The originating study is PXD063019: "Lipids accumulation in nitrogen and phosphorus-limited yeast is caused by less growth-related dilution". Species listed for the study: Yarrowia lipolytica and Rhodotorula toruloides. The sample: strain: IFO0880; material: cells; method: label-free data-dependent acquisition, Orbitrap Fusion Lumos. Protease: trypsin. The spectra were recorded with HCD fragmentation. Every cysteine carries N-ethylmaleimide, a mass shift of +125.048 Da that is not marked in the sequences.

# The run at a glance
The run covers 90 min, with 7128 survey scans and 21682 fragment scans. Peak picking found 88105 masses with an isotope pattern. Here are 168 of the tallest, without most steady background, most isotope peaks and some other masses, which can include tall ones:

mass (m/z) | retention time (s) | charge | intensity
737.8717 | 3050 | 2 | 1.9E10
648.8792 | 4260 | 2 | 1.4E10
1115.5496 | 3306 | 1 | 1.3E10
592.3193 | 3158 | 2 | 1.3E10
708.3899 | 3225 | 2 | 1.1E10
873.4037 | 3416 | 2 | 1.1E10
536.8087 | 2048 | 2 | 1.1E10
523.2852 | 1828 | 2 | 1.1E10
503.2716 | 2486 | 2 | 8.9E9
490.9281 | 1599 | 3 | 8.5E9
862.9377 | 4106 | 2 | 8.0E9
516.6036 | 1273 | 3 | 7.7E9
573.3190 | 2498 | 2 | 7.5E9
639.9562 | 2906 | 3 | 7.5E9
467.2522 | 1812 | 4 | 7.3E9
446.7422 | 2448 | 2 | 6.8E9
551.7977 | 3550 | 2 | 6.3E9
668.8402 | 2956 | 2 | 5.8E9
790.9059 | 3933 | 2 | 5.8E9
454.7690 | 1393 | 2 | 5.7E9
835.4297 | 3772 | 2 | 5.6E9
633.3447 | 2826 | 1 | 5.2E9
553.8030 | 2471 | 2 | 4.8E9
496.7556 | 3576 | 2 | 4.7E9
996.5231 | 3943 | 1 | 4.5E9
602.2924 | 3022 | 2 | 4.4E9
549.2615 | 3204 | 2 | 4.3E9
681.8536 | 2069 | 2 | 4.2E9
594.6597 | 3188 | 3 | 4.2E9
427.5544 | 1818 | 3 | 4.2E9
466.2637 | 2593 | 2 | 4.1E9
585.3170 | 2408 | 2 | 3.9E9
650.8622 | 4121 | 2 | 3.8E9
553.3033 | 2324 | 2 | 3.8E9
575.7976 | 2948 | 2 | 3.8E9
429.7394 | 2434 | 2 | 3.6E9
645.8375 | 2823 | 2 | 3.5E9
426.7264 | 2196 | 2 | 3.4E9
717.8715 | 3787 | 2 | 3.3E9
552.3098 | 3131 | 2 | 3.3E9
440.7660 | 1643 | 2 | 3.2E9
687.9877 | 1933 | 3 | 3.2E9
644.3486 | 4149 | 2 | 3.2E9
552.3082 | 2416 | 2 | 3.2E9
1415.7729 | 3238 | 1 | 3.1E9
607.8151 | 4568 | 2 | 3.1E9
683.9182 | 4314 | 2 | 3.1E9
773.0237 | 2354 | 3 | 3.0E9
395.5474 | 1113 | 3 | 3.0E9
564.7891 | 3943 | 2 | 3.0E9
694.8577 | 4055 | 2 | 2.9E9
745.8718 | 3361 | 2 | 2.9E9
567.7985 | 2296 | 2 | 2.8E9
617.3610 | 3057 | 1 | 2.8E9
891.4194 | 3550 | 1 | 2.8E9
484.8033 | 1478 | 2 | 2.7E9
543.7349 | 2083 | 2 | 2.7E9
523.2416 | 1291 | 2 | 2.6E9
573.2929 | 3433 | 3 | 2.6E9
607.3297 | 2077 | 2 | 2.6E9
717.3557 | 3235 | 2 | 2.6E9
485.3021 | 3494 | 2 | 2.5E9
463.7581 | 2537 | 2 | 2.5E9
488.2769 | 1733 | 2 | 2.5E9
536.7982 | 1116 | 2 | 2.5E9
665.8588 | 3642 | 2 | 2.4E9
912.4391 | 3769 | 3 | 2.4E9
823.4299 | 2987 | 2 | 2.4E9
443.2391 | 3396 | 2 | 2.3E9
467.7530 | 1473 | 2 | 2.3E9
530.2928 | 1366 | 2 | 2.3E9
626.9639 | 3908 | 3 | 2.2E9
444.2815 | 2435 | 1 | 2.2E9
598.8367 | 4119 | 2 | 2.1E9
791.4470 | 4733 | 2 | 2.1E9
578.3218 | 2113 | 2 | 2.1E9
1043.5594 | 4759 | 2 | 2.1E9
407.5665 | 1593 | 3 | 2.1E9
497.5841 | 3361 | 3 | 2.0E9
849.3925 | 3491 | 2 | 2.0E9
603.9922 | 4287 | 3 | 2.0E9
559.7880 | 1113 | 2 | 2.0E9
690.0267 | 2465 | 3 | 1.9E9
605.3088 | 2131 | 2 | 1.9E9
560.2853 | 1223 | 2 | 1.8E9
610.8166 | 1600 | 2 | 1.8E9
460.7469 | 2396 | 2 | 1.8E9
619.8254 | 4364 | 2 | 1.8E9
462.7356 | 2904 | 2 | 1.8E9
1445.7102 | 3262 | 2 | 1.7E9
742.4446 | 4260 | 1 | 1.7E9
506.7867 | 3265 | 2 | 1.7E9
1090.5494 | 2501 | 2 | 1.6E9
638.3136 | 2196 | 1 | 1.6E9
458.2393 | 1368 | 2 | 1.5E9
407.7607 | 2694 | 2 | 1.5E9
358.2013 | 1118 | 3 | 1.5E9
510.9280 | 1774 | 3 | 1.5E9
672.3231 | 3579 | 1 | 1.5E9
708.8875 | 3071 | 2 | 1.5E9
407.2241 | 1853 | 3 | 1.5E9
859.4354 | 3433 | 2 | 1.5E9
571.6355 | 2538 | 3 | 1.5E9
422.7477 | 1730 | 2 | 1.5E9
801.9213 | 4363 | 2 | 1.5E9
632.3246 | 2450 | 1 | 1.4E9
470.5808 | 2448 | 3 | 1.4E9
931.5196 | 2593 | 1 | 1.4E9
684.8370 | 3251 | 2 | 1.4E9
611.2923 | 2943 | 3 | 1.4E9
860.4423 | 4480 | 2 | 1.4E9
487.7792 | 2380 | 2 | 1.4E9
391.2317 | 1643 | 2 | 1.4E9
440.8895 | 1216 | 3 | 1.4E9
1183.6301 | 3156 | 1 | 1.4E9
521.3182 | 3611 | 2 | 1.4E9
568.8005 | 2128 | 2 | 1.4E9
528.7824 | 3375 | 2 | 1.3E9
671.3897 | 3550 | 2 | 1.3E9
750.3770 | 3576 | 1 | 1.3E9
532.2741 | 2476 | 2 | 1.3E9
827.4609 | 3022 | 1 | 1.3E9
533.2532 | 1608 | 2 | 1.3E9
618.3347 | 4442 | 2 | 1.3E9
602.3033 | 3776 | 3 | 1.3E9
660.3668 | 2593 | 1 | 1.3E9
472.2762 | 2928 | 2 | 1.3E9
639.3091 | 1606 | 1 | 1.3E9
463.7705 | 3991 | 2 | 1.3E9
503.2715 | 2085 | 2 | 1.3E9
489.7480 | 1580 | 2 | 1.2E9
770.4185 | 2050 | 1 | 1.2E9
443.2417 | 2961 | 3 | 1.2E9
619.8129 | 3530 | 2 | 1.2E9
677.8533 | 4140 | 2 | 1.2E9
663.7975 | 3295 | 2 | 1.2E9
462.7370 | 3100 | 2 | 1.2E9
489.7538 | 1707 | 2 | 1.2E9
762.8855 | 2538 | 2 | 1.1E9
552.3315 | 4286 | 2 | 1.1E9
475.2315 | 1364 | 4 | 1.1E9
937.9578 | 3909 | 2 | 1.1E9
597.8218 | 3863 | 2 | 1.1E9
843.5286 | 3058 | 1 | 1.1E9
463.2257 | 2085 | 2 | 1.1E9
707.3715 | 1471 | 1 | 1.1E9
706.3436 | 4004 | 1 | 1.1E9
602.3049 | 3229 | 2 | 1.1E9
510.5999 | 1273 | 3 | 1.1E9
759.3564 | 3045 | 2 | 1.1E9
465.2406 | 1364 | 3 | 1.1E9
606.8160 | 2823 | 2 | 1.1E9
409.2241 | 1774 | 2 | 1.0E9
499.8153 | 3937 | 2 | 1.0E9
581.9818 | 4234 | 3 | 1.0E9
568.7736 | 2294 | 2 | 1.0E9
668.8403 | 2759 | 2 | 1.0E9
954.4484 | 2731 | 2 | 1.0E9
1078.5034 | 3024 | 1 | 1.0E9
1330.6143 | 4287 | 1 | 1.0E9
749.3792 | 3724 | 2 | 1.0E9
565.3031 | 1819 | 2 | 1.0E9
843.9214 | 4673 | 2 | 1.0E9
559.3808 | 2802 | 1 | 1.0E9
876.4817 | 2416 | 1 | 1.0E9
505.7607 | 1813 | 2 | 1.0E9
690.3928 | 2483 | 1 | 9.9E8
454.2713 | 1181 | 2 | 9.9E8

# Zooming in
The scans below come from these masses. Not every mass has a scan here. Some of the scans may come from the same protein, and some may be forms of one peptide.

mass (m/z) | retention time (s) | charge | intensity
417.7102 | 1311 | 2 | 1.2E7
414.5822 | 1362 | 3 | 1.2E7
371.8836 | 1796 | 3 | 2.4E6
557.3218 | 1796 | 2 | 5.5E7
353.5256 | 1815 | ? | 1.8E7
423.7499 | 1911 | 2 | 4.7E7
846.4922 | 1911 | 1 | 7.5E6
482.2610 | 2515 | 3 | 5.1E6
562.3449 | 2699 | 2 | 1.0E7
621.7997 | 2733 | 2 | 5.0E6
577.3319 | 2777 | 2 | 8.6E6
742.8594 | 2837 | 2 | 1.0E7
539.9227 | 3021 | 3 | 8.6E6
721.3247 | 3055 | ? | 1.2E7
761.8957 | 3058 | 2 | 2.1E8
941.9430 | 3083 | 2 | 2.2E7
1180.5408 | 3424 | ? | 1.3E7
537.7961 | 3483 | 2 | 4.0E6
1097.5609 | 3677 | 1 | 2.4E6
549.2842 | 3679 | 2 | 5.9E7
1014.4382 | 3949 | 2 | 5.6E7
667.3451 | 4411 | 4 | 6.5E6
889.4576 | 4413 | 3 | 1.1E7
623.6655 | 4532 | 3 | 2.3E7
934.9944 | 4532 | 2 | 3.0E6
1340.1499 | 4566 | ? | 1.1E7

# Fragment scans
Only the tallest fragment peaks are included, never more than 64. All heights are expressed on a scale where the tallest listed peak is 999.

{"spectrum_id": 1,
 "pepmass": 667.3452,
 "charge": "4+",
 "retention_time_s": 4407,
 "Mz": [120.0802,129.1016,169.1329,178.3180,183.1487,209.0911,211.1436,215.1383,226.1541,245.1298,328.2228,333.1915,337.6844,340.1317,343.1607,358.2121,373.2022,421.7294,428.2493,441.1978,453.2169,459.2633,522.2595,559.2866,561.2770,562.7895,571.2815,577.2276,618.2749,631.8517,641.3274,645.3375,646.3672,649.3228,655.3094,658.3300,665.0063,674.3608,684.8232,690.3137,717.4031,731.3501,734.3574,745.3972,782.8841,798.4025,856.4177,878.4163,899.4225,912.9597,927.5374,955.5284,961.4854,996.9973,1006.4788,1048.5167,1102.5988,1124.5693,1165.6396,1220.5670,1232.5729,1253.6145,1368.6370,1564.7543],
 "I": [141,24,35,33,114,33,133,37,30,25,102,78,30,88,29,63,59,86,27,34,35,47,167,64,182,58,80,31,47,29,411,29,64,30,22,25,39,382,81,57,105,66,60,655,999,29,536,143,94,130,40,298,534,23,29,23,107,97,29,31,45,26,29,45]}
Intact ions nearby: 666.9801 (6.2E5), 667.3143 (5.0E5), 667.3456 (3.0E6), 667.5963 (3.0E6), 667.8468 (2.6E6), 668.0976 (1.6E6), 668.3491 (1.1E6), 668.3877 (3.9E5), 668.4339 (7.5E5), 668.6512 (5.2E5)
Marked peaks: [(333.1915, "y2"), (559.2866, "y4"), (899.4225, "y7"), (1124.5693, "y9"), (562.7895, "y9²⁺"), (1253.6145, "y10"), (1368.6370, "y11"), (684.8232, "y11²⁺"), (734.3574, "y12²⁺"), (1564.7543, "y13"), (782.8841, "y13²⁺"), (522.2595, "y13³⁺"), (856.4177, "y14²⁺"), (571.2815, "y14³⁺"), (912.9597, "y15²⁺"), (961.4854, "y16²⁺"), (641.3274, "y16³⁺"), (996.9973, "y17²⁺"), (665.0063, "y17³⁺"), (561.2770, "b5"), (674.3608, "b6"), (337.6844, "b6²⁺"), (745.3972, "b7"), (373.2022, "b7²⁺"), (421.7294, "b8²⁺"), (955.5284, "b9"), (1102.5988, "b10"), (129.1016, "y1-H2O"), (646.3672, "a6"), (717.4031, "a7"), (927.5374, "a9"), (183.1487, "internal PL-CO"), (211.1436, "internal PL"), (226.1541, "internal PK"), (245.1298, "internal FP"), (358.2121, "internal PLF"), (441.1978, "internal PVDE"), (120.0802, "Imm-F")]
Rank 1: RFEAGLAPLFPVDEPKPNEPEWK
Confidence: very high

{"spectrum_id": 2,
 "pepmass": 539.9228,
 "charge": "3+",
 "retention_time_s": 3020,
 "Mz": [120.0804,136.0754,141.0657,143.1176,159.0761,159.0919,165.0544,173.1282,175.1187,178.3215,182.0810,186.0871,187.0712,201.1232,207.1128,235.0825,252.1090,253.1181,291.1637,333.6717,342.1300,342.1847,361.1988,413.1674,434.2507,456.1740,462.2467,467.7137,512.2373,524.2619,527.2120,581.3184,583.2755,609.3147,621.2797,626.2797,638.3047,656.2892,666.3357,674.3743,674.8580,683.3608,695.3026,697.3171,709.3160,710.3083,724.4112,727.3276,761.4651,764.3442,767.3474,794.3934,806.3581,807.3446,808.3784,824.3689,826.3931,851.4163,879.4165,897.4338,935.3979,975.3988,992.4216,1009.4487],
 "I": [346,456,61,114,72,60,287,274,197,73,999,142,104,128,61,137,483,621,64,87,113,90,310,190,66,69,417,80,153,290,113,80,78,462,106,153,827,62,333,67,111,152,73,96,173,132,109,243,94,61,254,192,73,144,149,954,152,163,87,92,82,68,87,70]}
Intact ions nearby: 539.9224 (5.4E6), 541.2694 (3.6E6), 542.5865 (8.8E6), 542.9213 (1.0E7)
Marked peaks: [(175.1187, "y1"), (361.1988, "y2"), (524.2619, "y3"), (638.3047, "y4"), (767.3474, "y5"), (824.3689, "y6"), (1009.4487, "y8"), (252.1090, "b2"), (462.2467, "b4"), (609.3147, "b5"), (666.3357, "b6"), (333.6717, "b6²⁺"), (794.3934, "b7"), (851.4163, "b8"), (621.2797, "y4-NH3"), (806.3581, "y6-H2O"), (807.3446, "y6-NH3"), (935.3979, "y7-NH3"), (467.7137, "y7-H2O²⁺"), (992.4216, "y8-NH3"), (235.0825, "b2-NH3"), (434.2507, "a4"), (581.3184, "a5"), (159.0761, "internal GE-CO"), (186.0871, "internal GQ"), (187.0712, "internal GE"), (120.0804, "Imm-F"), (136.0754, "Imm-Y"), (159.0919, "Imm-W")]
Rank 1: NHPLFGQGENYWR
Confidence: very high

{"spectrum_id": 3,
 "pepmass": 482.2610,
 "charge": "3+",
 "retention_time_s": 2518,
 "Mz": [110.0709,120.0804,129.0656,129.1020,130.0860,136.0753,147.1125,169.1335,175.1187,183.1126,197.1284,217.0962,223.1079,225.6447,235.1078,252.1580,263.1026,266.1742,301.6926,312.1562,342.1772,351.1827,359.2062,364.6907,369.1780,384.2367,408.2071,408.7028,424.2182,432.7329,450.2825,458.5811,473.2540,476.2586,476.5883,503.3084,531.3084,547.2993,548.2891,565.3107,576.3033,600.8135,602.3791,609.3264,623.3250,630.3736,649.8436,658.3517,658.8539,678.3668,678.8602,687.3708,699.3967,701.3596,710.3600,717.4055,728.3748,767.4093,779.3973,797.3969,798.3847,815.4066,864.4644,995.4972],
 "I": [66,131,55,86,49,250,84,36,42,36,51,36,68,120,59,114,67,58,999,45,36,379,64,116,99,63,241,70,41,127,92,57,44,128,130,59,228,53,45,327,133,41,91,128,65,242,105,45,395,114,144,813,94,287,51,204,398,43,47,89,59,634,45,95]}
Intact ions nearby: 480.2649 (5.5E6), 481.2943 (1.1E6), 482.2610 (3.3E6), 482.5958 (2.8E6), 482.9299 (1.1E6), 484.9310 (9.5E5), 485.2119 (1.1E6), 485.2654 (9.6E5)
Marked peaks: [(147.1125, "y1"), (450.2825, "y3"), (225.6447, "y3²⁺"), (565.3107, "y4"), (728.3748, "y5"), (364.6907, "y5²⁺"), (815.4066, "y6"), (408.2071, "y6²⁺"), (609.3264, "y9²⁺"), (658.8539, "y10²⁺"), (687.3708, "y11²⁺"), (458.5811, "y11³⁺"), (129.0656, "b2"), (384.2367, "b4"), (531.3084, "b5"), (630.3736, "b6"), (717.4055, "b7"), (359.2062, "b7²⁺"), (995.4972, "b9"), (576.3033, "b10²⁺"), (649.8436, "b11²⁺"), (129.1020, "y1-H2O"), (130.0860, "y1-NH3"), (547.2993, "y4-H2O"), (548.2891, "y4-NH3"), (710.3600, "y5-H2O"), (797.3969, "y6-H2O"), (798.3847, "y6-NH3"), (600.8135, "y9-NH3²⁺"), (678.3668, "y11-H2O²⁺"), (678.8602, "y11-NH3²⁺"), (699.3967, "b7-H2O"), (503.3084, "a5"), (602.3791, "a6"), (476.2586, "precursor-H2O³⁺"), (476.5883, "precursor-NH3³⁺"), (120.0804, "Imm-F"), (136.0753, "Imm-Y")]
Rank 1: AGVRFVSYDRFK
Confidence: very high

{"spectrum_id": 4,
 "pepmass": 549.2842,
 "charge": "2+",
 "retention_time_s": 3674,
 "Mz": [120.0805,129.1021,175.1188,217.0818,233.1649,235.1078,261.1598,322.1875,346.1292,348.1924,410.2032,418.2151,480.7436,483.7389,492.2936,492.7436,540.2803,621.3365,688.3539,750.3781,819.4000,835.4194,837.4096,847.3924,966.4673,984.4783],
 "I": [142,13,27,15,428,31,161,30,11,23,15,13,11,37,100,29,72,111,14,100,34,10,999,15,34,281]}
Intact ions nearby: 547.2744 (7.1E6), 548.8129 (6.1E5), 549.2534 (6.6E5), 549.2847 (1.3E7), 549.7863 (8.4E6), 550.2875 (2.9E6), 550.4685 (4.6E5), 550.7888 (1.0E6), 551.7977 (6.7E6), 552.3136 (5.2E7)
Marked peaks: [(175.1188, "y1"), (322.1875, "y2"), (492.2936, "y4"), (621.3365, "y5"), (750.3781, "y6"), (837.4096, "y7"), (984.4783, "y8"), (492.7436, "y8²⁺"), (261.1598, "b2"), (348.1924, "b3"), (819.4000, "y7-H2O"), (410.2032, "y7-H2O²⁺"), (966.4673, "y8-H2O"), (483.7389, "y8-H2O²⁺"), (233.1649, "a2"), (540.2803, "precursor-H2O²⁺"), (217.0818, "internal SE"), (235.1078, "internal FS"), (120.0805, "Imm-F")]
Rank 1: IFSEEGIFR
Confidence: very high

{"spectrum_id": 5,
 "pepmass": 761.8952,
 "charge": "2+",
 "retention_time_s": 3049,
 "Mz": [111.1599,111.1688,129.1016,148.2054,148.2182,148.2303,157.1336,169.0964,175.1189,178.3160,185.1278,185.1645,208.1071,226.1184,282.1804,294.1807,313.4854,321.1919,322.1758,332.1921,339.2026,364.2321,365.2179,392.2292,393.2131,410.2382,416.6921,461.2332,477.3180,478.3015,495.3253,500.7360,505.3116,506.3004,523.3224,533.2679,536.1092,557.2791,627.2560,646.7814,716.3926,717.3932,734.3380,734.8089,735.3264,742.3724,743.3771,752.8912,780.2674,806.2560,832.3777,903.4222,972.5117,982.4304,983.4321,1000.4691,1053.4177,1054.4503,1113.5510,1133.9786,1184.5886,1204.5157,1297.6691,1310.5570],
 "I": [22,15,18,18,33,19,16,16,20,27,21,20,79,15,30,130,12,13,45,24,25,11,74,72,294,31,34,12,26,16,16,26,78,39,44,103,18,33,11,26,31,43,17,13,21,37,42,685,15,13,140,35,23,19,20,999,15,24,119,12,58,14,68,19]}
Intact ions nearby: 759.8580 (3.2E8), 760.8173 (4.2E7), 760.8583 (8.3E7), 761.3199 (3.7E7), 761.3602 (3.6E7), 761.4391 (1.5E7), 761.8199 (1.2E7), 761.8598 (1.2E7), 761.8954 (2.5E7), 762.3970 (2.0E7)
Marked peaks: [(175.1189, "y1"), (533.2679, "y5"), (735.3264, "y7"), (832.3777, "y8"), (416.6921, "y8²⁺"), (903.4222, "y9"), (1000.4691, "y10"), (500.7360, "y10²⁺"), (1113.5510, "y11"), (557.2791, "y11²⁺"), (1184.5886, "y12"), (1297.6691, "y13"), (226.1184, "b2"), (339.2026, "b3"), (410.2382, "b4"), (523.3224, "b5"), (983.4321, "y10-NH3"), (208.1071, "b2-H2O"), (321.1919, "b3-H2O"), (322.1758, "b3-NH3"), (392.2292, "b4-H2O"), (393.2131, "b4-NH3"), (505.3116, "b5-H2O"), (506.3004, "b5-NH3"), (972.5117, "b10-H2O"), (495.3253, "a5"), (752.8912, "precursor-H2O²⁺"), (157.1336, "internal LA-CO"), (169.0964, "internal PA"), (185.1278, "internal LA"), (282.1804, "internal PLA")]
Rank 1: QPLALPAPSDGETAR
Confidence: very high

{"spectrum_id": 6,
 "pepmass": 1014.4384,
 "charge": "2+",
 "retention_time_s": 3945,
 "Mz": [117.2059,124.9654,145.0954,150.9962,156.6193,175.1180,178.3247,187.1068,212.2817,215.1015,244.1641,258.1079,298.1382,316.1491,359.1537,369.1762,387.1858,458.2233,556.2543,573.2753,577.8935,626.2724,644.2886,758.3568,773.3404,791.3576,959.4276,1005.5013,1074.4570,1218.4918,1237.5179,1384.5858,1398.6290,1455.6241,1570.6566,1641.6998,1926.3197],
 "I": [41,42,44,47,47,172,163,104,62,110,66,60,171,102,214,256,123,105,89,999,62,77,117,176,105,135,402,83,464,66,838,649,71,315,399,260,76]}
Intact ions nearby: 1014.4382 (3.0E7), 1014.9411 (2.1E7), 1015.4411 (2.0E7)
Marked peaks: [(175.1180, "y1"), (573.2753, "y4"), (758.3568, "y6"), (959.4276, "y8"), (1074.4570, "y9"), (1237.5179, "y10"), (1384.5858, "y11"), (1570.6566, "y13"), (1641.6998, "y14"), (215.1015, "b2"), (316.1491, "b3"), (387.1858, "b4"), (458.2233, "b5"), (644.2886, "b7"), (791.3576, "b8"), (556.2543, "y4-NH3"), (298.1382, "b3-H2O"), (369.1762, "b4-H2O"), (626.2724, "b7-H2O"), (773.3404, "b8-H2O"), (187.1068, "a2"), (258.1079, "internal AAD"), (359.1537, "internal TAAD")]
Rank 1: DVTAADAFYDSNGQPWDR
Confidence: very high

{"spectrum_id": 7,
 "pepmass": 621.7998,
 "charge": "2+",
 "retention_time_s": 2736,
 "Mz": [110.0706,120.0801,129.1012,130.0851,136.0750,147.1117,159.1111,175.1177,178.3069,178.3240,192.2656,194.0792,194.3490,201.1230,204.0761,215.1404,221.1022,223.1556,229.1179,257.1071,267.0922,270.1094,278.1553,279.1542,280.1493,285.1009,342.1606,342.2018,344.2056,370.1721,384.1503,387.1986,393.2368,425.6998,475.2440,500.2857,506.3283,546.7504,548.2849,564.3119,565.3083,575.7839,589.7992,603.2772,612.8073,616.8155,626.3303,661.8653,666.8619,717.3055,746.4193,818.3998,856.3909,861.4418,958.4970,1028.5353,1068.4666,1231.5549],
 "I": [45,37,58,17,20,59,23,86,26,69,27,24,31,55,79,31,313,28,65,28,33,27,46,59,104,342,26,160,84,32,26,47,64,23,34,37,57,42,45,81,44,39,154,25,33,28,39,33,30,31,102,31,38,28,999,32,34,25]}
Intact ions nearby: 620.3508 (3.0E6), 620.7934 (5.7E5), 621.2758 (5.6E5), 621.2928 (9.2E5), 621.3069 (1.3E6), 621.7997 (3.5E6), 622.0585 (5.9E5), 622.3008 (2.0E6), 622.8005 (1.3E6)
Marked peaks: [(175.1177, "y1"), (387.1986, "y3"), (500.2857, "y4"), (746.4193, "y6"), (861.4418, "y7"), (958.4970, "y8"), (548.2849, "y9²⁺"), (285.1009, "b2"), (856.3909, "b7"), (1068.4666, "b9"), (370.1721, "y3-NH3"), (221.1022, "b2-CH4SO"), (267.0922, "b2-H2O"), (257.1071, "a2"), (589.7992, "precursor-CH4SO²⁺"), (612.8073, "precursor-H2O²⁺"), (110.0706, "Imm-H"), (120.0801, "Imm-F")]
Rank 1: M(+15.99)HPDFVLPDR
Confidence: very high

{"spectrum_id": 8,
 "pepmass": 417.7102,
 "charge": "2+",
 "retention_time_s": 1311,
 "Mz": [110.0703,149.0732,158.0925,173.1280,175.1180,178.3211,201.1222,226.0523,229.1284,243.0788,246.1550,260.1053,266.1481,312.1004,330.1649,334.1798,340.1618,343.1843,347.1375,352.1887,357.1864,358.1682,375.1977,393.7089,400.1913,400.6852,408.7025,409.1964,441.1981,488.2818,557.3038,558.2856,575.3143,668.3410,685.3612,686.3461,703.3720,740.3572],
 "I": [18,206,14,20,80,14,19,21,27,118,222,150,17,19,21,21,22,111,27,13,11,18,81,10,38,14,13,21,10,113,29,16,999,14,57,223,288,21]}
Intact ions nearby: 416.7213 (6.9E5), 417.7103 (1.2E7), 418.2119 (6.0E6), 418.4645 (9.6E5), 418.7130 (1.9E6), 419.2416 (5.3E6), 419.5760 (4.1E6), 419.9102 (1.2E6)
Marked peaks: [(175.1180, "y1"), (246.1550, "y2"), (375.1977, "y3"), (488.2818, "y4"), (575.3143, "y5"), (703.3720, "y6"), (352.1887, "y6²⁺"), (260.1053, "b2"), (347.1375, "b3"), (158.0925, "y1-NH3"), (229.1284, "y2-NH3"), (357.1864, "y3-H2O"), (358.1682, "y3-NH3"), (557.3038, "y5-H2O"), (558.2856, "y5-NH3"), (685.3612, "y6-H2O"), (686.3461, "y6-NH3"), (343.1843, "y6-H2O²⁺"), (243.0788, "b2-NH3"), (408.7025, "precursor-H2O²⁺"), (409.1964, "precursor-NH3²⁺"), (173.1280, "internal SL-CO"), (201.1222, "internal SL"), (330.1649, "internal SLE")]
Rank 1: MQSLEAR
Confidence: very high

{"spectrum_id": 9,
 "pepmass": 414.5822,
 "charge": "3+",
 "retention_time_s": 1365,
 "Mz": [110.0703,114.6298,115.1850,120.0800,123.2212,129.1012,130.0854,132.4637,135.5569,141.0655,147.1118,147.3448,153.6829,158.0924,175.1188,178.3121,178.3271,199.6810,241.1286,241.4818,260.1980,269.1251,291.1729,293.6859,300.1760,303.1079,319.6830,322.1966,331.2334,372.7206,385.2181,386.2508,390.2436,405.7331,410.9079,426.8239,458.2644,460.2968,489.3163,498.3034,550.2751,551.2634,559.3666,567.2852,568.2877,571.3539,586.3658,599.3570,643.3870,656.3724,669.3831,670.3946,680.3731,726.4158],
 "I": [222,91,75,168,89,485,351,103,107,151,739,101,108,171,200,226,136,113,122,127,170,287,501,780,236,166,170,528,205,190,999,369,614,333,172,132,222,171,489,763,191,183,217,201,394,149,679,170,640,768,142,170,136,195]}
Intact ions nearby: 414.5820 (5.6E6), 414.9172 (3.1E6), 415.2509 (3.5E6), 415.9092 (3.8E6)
Marked peaks: [(147.1118, "y1"), (390.2436, "y3"), (489.3163, "y4"), (586.3658, "y5"), (293.6859, "y5²⁺"), (643.3870, "y6"), (322.1966, "y6²⁺"), (372.7206, "y7²⁺"), (385.2181, "b3"), (498.3034, "b4"), (599.3570, "b5"), (300.1760, "b5²⁺"), (656.3724, "b6"), (129.1012, "y1-H2O"), (130.0854, "y1-NH3"), (726.4158, "y7-H2O"), (120.0800, "b2-NH3²⁺"), (291.1729, "b5-H2O²⁺"), (319.6830, "b6-H2O²⁺"), (571.3539, "a5")]
Rank 1: RVEITGPVSRK
Confidence: very high

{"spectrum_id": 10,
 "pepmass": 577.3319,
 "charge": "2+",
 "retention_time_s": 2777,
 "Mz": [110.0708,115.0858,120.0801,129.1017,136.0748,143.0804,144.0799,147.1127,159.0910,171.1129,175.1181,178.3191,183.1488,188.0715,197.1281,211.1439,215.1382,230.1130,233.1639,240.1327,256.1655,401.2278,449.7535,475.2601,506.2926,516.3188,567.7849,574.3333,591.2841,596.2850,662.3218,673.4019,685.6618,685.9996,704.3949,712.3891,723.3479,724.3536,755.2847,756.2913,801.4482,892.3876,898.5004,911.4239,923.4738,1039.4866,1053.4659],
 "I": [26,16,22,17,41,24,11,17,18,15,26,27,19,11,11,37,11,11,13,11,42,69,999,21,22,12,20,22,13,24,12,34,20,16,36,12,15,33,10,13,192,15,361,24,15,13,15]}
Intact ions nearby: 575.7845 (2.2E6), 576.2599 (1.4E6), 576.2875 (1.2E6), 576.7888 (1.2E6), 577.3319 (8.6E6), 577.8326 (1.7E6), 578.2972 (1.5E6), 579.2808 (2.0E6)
Marked peaks: [(175.1181, "y1"), (516.3188, "y4"), (704.3949, "y6"), (801.4482, "y7"), (401.2278, "y7²⁺"), (898.5004, "y8"), (449.7535, "y8²⁺"), (506.2926, "y9²⁺"), (143.0804, "b2"), (256.1655, "b3"), (115.0858, "a2"), (183.1488, "internal LP-CO"), (211.1439, "internal LP")]
Rank 1: AALPPSTVIER
Confidence: high

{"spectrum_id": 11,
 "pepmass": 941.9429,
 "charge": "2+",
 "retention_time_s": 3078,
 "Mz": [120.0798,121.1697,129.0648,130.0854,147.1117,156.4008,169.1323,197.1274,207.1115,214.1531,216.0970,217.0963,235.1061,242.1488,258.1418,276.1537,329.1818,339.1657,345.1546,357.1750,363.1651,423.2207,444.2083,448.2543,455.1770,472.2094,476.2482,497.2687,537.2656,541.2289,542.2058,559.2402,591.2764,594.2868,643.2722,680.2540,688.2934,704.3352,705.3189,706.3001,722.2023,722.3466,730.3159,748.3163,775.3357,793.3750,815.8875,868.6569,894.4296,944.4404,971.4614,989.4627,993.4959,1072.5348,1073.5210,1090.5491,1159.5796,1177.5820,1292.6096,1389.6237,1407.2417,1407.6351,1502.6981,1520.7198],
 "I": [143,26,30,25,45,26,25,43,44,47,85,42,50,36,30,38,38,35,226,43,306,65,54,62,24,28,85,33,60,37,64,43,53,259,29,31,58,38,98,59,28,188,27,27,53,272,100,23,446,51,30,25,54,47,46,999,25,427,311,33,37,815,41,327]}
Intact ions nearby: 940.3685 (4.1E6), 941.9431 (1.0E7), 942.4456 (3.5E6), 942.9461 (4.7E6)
Marked peaks: [(147.1117, "y1"), (276.1537, "y2"), (423.2207, "y3"), (537.2656, "y4"), (594.2868, "y5"), (722.3466, "y6"), (793.3750, "y7"), (894.4296, "y8"), (993.4959, "y9"), (1090.5491, "y10"), (1177.5820, "y11"), (1292.6096, "y12"), (1407.6351, "y13"), (1520.7198, "y14"), (235.1061, "b2"), (363.1651, "b3"), (476.2482, "b4"), (591.2764, "b5"), (706.3001, "b6"), (989.4627, "b9"), (130.0854, "y1-NH3"), (258.1418, "y2-H2O"), (705.3189, "y6-NH3"), (1072.5348, "y10-H2O"), (1073.5210, "y10-NH3"), (1159.5796, "y11-H2O"), (1389.6237, "y13-H2O"), (1502.6981, "y14-H2O"), (815.8875, "y15-H2O²⁺"), (217.0963, "b2-H2O"), (345.1546, "b3-H2O"), (688.2934, "b6-H2O"), (207.1115, "a2"), (448.2543, "a4"), (169.1323, "internal PV-CO"), (197.1274, "internal PV"), (214.1531, "internal QI-CO"), (216.0970, "internal SQ"), (242.1488, "internal QI"), (329.1818, "internal SQI"), (357.1750, "internal QID"), (444.2083, "internal SQID"), (497.2687, "internal PVTAQ"), (120.0798, "Imm-F")]
Rank 1: FSQIDDSPVTAQGNFEK
Confidence: very high

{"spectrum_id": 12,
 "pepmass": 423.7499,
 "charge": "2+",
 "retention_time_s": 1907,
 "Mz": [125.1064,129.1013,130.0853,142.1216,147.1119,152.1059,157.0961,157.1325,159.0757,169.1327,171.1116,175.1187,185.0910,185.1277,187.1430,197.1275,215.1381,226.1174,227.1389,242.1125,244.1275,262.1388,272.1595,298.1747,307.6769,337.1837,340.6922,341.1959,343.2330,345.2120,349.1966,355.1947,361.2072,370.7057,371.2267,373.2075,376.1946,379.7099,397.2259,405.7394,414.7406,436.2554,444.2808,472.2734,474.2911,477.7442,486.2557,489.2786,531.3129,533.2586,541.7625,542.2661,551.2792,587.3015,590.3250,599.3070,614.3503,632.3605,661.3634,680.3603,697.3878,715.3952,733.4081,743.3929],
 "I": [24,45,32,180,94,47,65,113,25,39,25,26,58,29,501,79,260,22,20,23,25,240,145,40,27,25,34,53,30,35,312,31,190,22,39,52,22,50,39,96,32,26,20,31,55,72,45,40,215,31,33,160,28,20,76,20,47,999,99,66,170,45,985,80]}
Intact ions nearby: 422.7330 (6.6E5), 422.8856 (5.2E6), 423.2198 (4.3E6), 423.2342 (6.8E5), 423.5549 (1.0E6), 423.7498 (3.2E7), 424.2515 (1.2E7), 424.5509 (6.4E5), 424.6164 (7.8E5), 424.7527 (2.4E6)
Marked peaks: [(147.1119, "y1"), (262.1388, "y2"), (361.2072, "y3"), (474.2911, "y4"), (531.3129, "y5"), (632.3605, "y6"), (733.4081, "y7"), (215.1381, "b2"), (373.2075, "b4"), (129.1013, "y1-H2O"), (130.0853, "y1-NH3"), (244.1275, "y2-H2O"), (614.3503, "y6-H2O"), (307.6769, "y6-H2O²⁺"), (715.3952, "y7-H2O"), (197.1275, "b2-H2O"), (298.1747, "b3-H2O"), (355.1947, "b4-H2O"), (187.1430, "a2"), (345.2120, "a4"), (414.7406, "precursor-H2O²⁺"), (159.0757, "internal TG"), (171.1116, "internal GL"), (272.1595, "internal TGL"), (371.2267, "internal TGLV")]
Rank 1: ITTGLVDK
Confidence: very high

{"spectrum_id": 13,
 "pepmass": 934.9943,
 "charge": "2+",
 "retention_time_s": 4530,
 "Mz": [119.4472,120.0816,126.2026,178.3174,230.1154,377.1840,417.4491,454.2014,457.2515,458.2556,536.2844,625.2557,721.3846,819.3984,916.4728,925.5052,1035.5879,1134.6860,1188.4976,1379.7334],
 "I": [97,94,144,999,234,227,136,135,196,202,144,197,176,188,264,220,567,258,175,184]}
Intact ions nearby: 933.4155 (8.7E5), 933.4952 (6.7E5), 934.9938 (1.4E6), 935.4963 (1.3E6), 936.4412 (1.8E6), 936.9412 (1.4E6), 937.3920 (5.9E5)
Marked peaks: [(1035.5879, "y9"), (1379.7334, "y13"), (230.1154, "b2"), (377.1840, "b3"), (120.0816, "Imm-F")]
Rank 1: TQFLGMGVPHGLVWQAK
Confidence: high

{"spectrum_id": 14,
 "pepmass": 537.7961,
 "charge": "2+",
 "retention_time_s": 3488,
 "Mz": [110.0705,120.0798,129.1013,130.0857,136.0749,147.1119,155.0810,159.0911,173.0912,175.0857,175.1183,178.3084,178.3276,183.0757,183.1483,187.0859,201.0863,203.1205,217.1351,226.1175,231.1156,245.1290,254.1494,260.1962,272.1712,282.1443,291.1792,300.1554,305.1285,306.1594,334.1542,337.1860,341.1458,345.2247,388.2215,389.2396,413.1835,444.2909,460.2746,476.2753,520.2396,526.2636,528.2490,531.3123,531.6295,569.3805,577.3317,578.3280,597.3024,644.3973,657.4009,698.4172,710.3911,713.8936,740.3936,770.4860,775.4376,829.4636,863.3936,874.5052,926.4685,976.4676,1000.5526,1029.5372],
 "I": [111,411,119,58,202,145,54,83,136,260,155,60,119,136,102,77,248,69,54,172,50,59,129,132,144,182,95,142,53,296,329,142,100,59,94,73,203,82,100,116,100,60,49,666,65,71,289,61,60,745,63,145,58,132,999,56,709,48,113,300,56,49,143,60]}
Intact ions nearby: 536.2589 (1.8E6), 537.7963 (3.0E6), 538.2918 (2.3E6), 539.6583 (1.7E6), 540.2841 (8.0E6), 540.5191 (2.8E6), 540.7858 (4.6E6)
Marked peaks: [(147.1119, "y1"), (260.1962, "y2"), (389.2396, "y3"), (460.2746, "y4"), (531.3123, "y5"), (644.3973, "y6"), (775.4376, "y7"), (388.2215, "y7²⁺"), (874.5052, "y8"), (201.0863, "b2"), (300.1554, "b3"), (129.1013, "y1-H2O"), (130.0857, "y1-NH3"), (183.0757, "b2-H2O"), (282.1443, "b3-H2O"), (413.1835, "b4-H2O"), (526.2636, "b5-H2O"), (597.3024, "b6-H2O"), (173.0912, "a2"), (203.1205, "internal VM-CO"), (217.1351, "internal ML-CO"), (231.1156, "internal VM"), (245.1290, "internal ML")]
Rank 1: EAVMLAAELK
Confidence: very high

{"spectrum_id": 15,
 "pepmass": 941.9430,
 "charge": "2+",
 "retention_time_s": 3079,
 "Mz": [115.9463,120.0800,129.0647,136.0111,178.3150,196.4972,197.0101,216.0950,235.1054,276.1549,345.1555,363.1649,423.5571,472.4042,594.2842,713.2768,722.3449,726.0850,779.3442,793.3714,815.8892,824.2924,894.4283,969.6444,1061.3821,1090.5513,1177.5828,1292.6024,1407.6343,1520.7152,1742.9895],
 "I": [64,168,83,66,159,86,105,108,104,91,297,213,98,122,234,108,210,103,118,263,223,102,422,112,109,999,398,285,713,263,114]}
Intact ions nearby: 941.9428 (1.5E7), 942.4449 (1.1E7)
The same precursor as scan 11 and at about the same time. Recurring here: scan 11's y6, y7, y8, y10, y11, y12, y13 and y14.
Marked peaks: [(276.1549, "y2"), (594.2842, "y5"), (722.3449, "y6"), (793.3714, "y7"), (894.4283, "y8"), (1090.5513, "y10"), (1177.5828, "y11"), (1292.6024, "y12"), (1407.6343, "y13"), (1520.7152, "y14"), (235.1054, "b2"), (363.1649, "b3"), (815.8892, "y15-H2O²⁺"), (345.1555, "b3-H2O"), (216.0950, "internal SQ"), (120.0800, "Imm-F")]
Rank 1: FSQIDDSPVTAQGNFEK
Confidence: very high

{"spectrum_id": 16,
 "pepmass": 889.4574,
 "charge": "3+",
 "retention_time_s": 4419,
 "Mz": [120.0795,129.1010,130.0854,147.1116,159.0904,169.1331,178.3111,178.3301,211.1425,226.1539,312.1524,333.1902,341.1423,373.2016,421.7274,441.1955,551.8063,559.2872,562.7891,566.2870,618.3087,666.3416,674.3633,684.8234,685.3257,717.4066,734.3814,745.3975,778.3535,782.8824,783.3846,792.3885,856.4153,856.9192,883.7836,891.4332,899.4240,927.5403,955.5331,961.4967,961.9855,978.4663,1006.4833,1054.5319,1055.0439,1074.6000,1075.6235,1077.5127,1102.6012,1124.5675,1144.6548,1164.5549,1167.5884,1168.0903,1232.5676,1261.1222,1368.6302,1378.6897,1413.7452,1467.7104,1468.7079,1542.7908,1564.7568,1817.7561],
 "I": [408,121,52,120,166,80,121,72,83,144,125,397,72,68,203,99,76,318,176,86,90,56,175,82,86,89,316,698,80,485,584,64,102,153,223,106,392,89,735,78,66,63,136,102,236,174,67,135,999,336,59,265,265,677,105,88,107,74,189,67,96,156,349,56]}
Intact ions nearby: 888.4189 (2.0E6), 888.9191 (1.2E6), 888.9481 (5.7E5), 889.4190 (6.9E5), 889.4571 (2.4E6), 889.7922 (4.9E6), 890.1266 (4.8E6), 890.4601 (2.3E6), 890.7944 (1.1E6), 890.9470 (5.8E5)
The same neutral mass as scan 1, in a different charge state and at about the same time. The peaks in common include scan 1's y9, y9²⁺, y11, y11²⁺, y13, y13²⁺, y14²⁺ and y16²⁺.
Marked peaks: [(147.1116, "y1"), (333.1902, "y2"), (559.2872, "y4"), (899.4240, "y7"), (1124.5675, "y9"), (562.7891, "y9²⁺"), (1368.6302, "y11"), (684.8234, "y11²⁺"), (1467.7104, "y12"), (1564.7568, "y13"), (782.8824, "y13²⁺"), (856.4153, "y14²⁺"), (961.4967, "y16²⁺"), (674.3633, "b6"), (745.3975, "b7"), (373.2016, "b7²⁺"), (421.7274, "b8²⁺"), (955.5331, "b9"), (1102.6012, "b10"), (551.8063, "b10²⁺"), (1413.7452, "b13"), (1542.7908, "b14"), (1054.5319, "b19²⁺"), (1167.5884, "b21²⁺"), (129.1010, "y1-H2O"), (130.0854, "y1-NH3"), (618.3087, "y10-H2O²⁺"), (717.4066, "a7"), (927.5403, "a9"), (1074.6000, "a10"), (883.7836, "precursor-NH3³⁺"), (211.1425, "internal PL"), (226.1539, "internal PK"), (312.1524, "internal PVD"), (341.1423, "internal PNE"), (441.1955, "internal PVDE"), (666.3416, "internal PVDEPK"), (120.0795, "Imm-F"), (159.0904, "Imm-W"), (685.3257, "y11²⁺+i"), (783.3846, "y13²⁺+i"), (856.9192, "y14²⁺+i"), (1168.0903, "b21²⁺+i"), (1468.7079, "y12+i")]
Rank 1: RFEAGLAPLFPVDEPKPNEPEWK
Confidence: very high

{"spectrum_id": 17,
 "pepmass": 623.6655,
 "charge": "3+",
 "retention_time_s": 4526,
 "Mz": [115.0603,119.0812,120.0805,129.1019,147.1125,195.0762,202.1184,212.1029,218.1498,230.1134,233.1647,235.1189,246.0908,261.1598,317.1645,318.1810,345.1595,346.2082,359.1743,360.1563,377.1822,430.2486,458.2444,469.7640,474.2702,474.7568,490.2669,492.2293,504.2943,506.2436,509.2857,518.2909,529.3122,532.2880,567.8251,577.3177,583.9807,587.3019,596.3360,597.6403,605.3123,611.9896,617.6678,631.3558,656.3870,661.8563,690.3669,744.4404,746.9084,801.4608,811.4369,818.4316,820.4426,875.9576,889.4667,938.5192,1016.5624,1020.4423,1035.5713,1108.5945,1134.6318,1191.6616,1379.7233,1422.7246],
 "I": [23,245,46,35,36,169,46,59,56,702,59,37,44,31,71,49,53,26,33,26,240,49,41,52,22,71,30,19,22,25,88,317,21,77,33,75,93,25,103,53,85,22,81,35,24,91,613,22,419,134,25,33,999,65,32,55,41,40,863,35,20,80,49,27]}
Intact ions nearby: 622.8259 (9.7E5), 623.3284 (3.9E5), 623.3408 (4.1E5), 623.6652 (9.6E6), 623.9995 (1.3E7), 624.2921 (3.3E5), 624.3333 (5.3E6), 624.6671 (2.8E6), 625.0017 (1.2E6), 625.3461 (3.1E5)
The same neutral mass as scan 13, in a different charge state and at about the same time. The peaks in common include scan 13's b2, b3, y9 and y13.
Marked peaks: [(147.1125, "y1"), (218.1498, "y2"), (346.2082, "y3"), (532.2880, "y4"), (631.3558, "y5"), (744.4404, "y6"), (801.4608, "y7"), (938.5192, "y8"), (469.7640, "y8²⁺"), (1035.5713, "y9"), (518.2909, "y9²⁺"), (1134.6318, "y10"), (567.8251, "y10²⁺"), (1191.6616, "y11"), (596.3360, "y11²⁺"), (661.8563, "y12²⁺"), (1379.7233, "y13"), (690.3669, "y13²⁺"), (746.9084, "y14²⁺"), (820.4426, "y15²⁺"), (230.1134, "b2"), (377.1822, "b3"), (490.2669, "b4"), (129.1019, "y1-H2O"), (875.9576, "y16-NH3²⁺"), (212.1029, "b2-H2O"), (359.1743, "b3-H2O"), (360.1563, "b3-NH3"), (202.1184, "a2"), (617.6678, "precursor-H2O³⁺"), (233.1647, "internal FL-CO"), (235.1189, "internal PH"), (246.0908, "internal GMG"), (261.1598, "internal FL"), (318.1810, "internal FLG"), (345.1595, "internal GMGV"), (504.2943, "internal PHGLV"), (120.0805, "Imm-F")]
Rank 1: TQFLGMGVPHGLVWQAK
Confidence: very high

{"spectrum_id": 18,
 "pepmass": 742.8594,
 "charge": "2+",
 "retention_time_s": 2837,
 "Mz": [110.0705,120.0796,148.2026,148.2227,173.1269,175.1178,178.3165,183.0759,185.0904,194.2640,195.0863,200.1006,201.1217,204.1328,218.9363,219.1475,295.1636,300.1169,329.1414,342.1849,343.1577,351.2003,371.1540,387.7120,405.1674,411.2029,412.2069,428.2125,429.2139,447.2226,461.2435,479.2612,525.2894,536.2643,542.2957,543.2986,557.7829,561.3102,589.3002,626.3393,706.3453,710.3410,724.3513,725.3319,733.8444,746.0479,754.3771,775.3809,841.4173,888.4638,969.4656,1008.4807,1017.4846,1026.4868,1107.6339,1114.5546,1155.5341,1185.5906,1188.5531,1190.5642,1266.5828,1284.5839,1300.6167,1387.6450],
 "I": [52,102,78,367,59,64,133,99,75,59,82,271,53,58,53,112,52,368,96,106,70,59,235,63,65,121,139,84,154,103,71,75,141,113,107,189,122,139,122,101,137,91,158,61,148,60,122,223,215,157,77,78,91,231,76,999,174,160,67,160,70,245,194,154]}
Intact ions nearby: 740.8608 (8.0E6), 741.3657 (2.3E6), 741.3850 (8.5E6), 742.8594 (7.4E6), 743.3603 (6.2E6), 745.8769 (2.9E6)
Marked peaks: no assignments
Rank 1: not identified

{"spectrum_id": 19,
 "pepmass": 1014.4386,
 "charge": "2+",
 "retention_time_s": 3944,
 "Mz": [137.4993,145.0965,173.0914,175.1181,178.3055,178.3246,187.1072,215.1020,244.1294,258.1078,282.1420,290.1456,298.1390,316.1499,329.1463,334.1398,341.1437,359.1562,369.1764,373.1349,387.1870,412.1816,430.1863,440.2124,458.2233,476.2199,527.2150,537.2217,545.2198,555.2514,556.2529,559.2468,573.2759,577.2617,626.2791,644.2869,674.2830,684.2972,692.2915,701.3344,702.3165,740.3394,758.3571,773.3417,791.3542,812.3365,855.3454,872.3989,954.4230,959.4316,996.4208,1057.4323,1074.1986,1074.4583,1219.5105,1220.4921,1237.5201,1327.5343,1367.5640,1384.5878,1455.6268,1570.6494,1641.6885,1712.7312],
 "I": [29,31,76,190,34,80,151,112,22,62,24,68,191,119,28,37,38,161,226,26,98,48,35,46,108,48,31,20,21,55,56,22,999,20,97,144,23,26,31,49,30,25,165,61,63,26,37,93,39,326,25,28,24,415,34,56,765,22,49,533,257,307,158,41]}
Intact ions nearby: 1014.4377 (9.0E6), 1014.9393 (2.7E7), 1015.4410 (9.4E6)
Same precursor as scan 6 and at about the same time. Recurring here: scan 6's y4, y6, y8, y9, y10, y11, y13 and y14.
Marked peaks: [(175.1181, "y1"), (290.1456, "y2"), (476.2199, "y3"), (573.2759, "y4"), (701.3344, "y5"), (758.3571, "y6"), (872.3989, "y7"), (959.4316, "y8"), (1074.4583, "y9"), (1237.5201, "y10"), (1384.5878, "y11"), (1570.6494, "y13"), (1641.6885, "y14"), (1712.7312, "y15"), (215.1020, "b2"), (316.1499, "b3"), (387.1870, "b4"), (458.2233, "b5"), (644.2869, "b7"), (791.3542, "b8"), (954.4230, "b9"), (1327.5343, "b13"), (556.2529, "y4-NH3"), (740.3394, "y6-H2O"), (1057.4323, "y9-NH3"), (1219.5105, "y10-H2O"), (1220.4921, "y10-NH3"), (1367.5640, "y11-NH3"), (812.3365, "y14-H2O²⁺"), (298.1390, "b3-H2O"), (369.1764, "b4-H2O"), (440.2124, "b5-H2O"), (626.2791, "b7-H2O"), (773.3417, "b8-H2O"), (187.1072, "a2"), (145.0965, "internal TA-CO"), (173.0914, "internal TA"), (244.1294, "internal TAA"), (258.1078, "internal AAD"), (329.1463, "internal AADA"), (334.1398, "internal DAF"), (359.1562, "internal TAAD")]
Rank 1: DVTAADAFYDSNGQPWDR
Confidence: very high

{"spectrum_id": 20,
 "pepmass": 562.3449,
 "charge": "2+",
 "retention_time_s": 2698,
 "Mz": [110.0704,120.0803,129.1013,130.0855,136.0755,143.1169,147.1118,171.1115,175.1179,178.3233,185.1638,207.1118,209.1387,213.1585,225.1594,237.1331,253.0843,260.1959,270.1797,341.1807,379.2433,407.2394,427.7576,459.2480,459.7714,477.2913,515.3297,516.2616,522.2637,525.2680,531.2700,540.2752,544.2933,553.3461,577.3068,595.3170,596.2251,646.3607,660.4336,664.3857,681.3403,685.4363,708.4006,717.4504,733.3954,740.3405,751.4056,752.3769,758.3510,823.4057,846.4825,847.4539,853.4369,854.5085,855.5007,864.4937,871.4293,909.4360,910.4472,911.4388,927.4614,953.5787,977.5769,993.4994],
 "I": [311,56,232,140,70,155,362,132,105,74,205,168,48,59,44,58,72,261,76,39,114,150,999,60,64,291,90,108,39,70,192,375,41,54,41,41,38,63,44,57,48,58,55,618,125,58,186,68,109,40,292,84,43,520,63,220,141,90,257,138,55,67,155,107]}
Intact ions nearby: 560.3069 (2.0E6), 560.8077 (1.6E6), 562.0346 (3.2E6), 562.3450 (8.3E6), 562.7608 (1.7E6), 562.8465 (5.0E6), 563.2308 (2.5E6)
Marked peaks: [(147.1118, "y1"), (260.1959, "y2"), (660.4336, "y6"), (717.4504, "y7"), (854.5085, "y8"), (427.7576, "y8²⁺"), (953.5787, "y9"), (477.2913, "y9²⁺"), (171.1115, "b2"), (270.1797, "b3"), (407.2394, "b4"), (664.3857, "b7"), (751.4056, "b8"), (864.4937, "b9"), (977.5769, "b10"), (129.1013, "y1-H2O"), (130.0855, "y1-NH3"), (646.3607, "b7-H2O"), (733.3954, "b8-H2O"), (846.4825, "b9-H2O"), (143.1169, "a2"), (379.2433, "a4"), (553.3461, "precursor-H2O²⁺"), (185.1638, "internal LV-CO"), (209.1387, "internal VH-CO"), (213.1585, "internal LV"), (237.1331, "internal VH"), (110.0704, "Imm-H")]
Rank 1: GLVHGTVSIIK
Confidence: very high

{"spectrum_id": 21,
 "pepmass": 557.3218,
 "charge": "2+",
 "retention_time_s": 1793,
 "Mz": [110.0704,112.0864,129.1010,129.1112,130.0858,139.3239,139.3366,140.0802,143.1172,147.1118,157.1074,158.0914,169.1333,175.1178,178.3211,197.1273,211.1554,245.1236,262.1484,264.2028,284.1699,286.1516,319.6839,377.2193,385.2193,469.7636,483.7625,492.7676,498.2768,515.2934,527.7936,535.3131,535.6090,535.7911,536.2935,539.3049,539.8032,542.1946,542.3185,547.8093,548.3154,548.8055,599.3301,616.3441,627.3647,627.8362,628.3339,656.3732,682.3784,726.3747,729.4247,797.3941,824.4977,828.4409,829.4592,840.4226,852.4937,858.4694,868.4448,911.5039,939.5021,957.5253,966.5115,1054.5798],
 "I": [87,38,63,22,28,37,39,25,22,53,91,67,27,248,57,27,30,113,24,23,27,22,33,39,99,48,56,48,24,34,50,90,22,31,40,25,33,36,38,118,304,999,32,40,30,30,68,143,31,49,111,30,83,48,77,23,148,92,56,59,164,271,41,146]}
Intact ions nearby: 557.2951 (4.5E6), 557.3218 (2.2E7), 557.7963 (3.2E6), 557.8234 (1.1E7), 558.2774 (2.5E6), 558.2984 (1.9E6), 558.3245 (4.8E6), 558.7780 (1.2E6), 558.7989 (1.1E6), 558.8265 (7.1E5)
Compared with scan 9, this peptide measures about 128.10 Da lighter. Recurring here: scan 9's b3 and b6. Moved by the same mass: that scan's y3 to 262.1484 (y2 here), y6 to 515.2934 (y5 here).
Marked peaks: [(175.1178, "y1"), (262.1484, "y2"), (515.2934, "y5"), (616.3441, "y6"), (729.4247, "y7"), (858.4694, "y8"), (957.5253, "y9"), (385.2193, "b3"), (656.3732, "b6"), (377.2193, "b7²⁺"), (852.4937, "b8"), (157.1074, "y1-H2O"), (158.0914, "y1-NH3"), (245.1236, "y2-NH3"), (319.6839, "b6-H2O²⁺"), (129.1112, "a1"), (824.4977, "a8"), (548.3154, "precursor-H2O²⁺"), (548.8055, "precursor-NH3²⁺"), (169.1333, "internal PV-CO"), (197.1273, "internal PV"), (112.0864, "Imm-R-NH3")]
Rank 1: RVEITGPVSR
Confidence: very high

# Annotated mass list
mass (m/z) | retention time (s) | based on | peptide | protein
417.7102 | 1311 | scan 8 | MQSLEAR | BY PROTMAP: gi|342319466|gb|EGU11414.1| DUF89 domain-containing protein [Rhodotorula glutinis ATCC 204091] (A0A0K3CNW3)
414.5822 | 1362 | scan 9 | RVEITGPVSRK | Malate synthase (A0A061AK45)
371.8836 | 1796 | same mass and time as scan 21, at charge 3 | RVEITGPVSR | Malate synthase (A0A061AK45)
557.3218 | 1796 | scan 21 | RVEITGPVSR | Malate synthase (A0A061AK45)
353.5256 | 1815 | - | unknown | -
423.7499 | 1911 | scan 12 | ITTGLVDK | Malate synthase (A0A061AK45)
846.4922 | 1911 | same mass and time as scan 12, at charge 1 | ITTGLVDK | Malate synthase (A0A061AK45)
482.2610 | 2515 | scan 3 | AGVRFVSYDRFK | BY PROTMAP: gi|342319466|gb|EGU11414.1| DUF89 domain-containing protein [Rhodotorula glutinis ATCC 204091] (A0A0K3CNW3)
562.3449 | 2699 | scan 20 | GLVHGTVSIIK | BY PROTMAP: gi|342319466|gb|EGU11414.1| DUF89 domain-containing protein [Rhodotorula glutinis ATCC 204091] (A0A0K3CNW3)
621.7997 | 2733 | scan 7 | M(+15.99)HPDFVLPDR | Malate synthase (A0A061AK45)
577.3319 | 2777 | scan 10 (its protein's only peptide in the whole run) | AALPPSTVIER | Proteophosphoglycan ppg4 (A0A0K3CEM5) (rests on one peptide)
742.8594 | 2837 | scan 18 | unknown | -
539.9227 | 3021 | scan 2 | NHPLFGQGENYWR | Mannosyl-oligosaccharide glucosidase (A0A0K3CJP7)
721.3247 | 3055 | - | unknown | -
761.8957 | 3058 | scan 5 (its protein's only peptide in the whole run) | QPLALPAPSDGETAR | Fungal specific transcription factor (A0A2T0ADA6) (rests on one peptide)
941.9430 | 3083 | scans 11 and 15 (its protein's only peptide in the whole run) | FSQIDDSPVTAQGNFEK | Uncharacterized protein (A0A2T0A6S9) (rests on one peptide)
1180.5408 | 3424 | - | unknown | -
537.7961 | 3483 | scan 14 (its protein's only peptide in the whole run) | EAVMLAAELK | ABC transporter (A0A0K3CKX5) (rests on one peptide)
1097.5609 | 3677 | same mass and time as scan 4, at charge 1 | IFSEEGIFR | BY PROTMAP: gi|342319466|gb|EGU11414.1| DUF89 domain-containing protein [Rhodotorula glutinis ATCC 204091] (A0A0K3CNW3)
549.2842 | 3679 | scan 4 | IFSEEGIFR | BY PROTMAP: gi|342319466|gb|EGU11414.1| DUF89 domain-containing protein [Rhodotorula glutinis ATCC 204091] (A0A0K3CNW3)
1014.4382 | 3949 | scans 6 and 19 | DVTAADAFYDSNGQPWDR | Required for respiratory growth protein 9, mitochondrial (A0A0K3CS48)
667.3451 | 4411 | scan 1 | RFEAGLAPLFPVDEPKPNEPEWK | Required for respiratory growth protein 9, mitochondrial (A0A0K3CS48)
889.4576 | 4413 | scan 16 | RFEAGLAPLFPVDEPKPNEPEWK | Required for respiratory growth protein 9, mitochondrial (A0A0K3CS48)
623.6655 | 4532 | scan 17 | TQFLGMGVPHGLVWQAK | Mannosyl-oligosaccharide glucosidase (A0A0K3CJP7)
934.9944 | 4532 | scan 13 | TQFLGMGVPHGLVWQAK | Mannosyl-oligosaccharide glucosidase (A0A0K3CJP7)
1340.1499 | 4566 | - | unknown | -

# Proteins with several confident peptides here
- Scans 1, 6, 16 and 19: 2 peptides of Required for respiratory growth protein 9, mitochondrial (FGENESH: predicted gene_18.74, A0A0K3CS48). These scans cover residues 242-264 and 387-404 of its 514 residues.
- Scans 2, 13 and 17: 2 peptides of Mannosyl-oligosaccharide glucosidase (FGENESH: predicted gene_11.256, A0A0K3CJP7). These scans cover residues 221-237 and 708-720 of its 808 residues.
- Scans 3, 4, 8 and 20: 4 peptides of BY PROTMAP: gi|342319466|gb|EGU11414.1| DUF89 domain-containing protein [Rhodotorula glutinis ATCC 204091] (FGENESH: predicted gene_13.68, A0A0K3CNW3). These scans cover residues 127-138, 183-193, 269-275 and 288-296 of its 724 residues.
- Scans 7, 9, 12 and 21: 4 peptides of Malate synthase (RHTO0S_01e05138g, A0A061AK45). These scans cover residues 98-108, 296-305 and 481-488 of its 546 residues.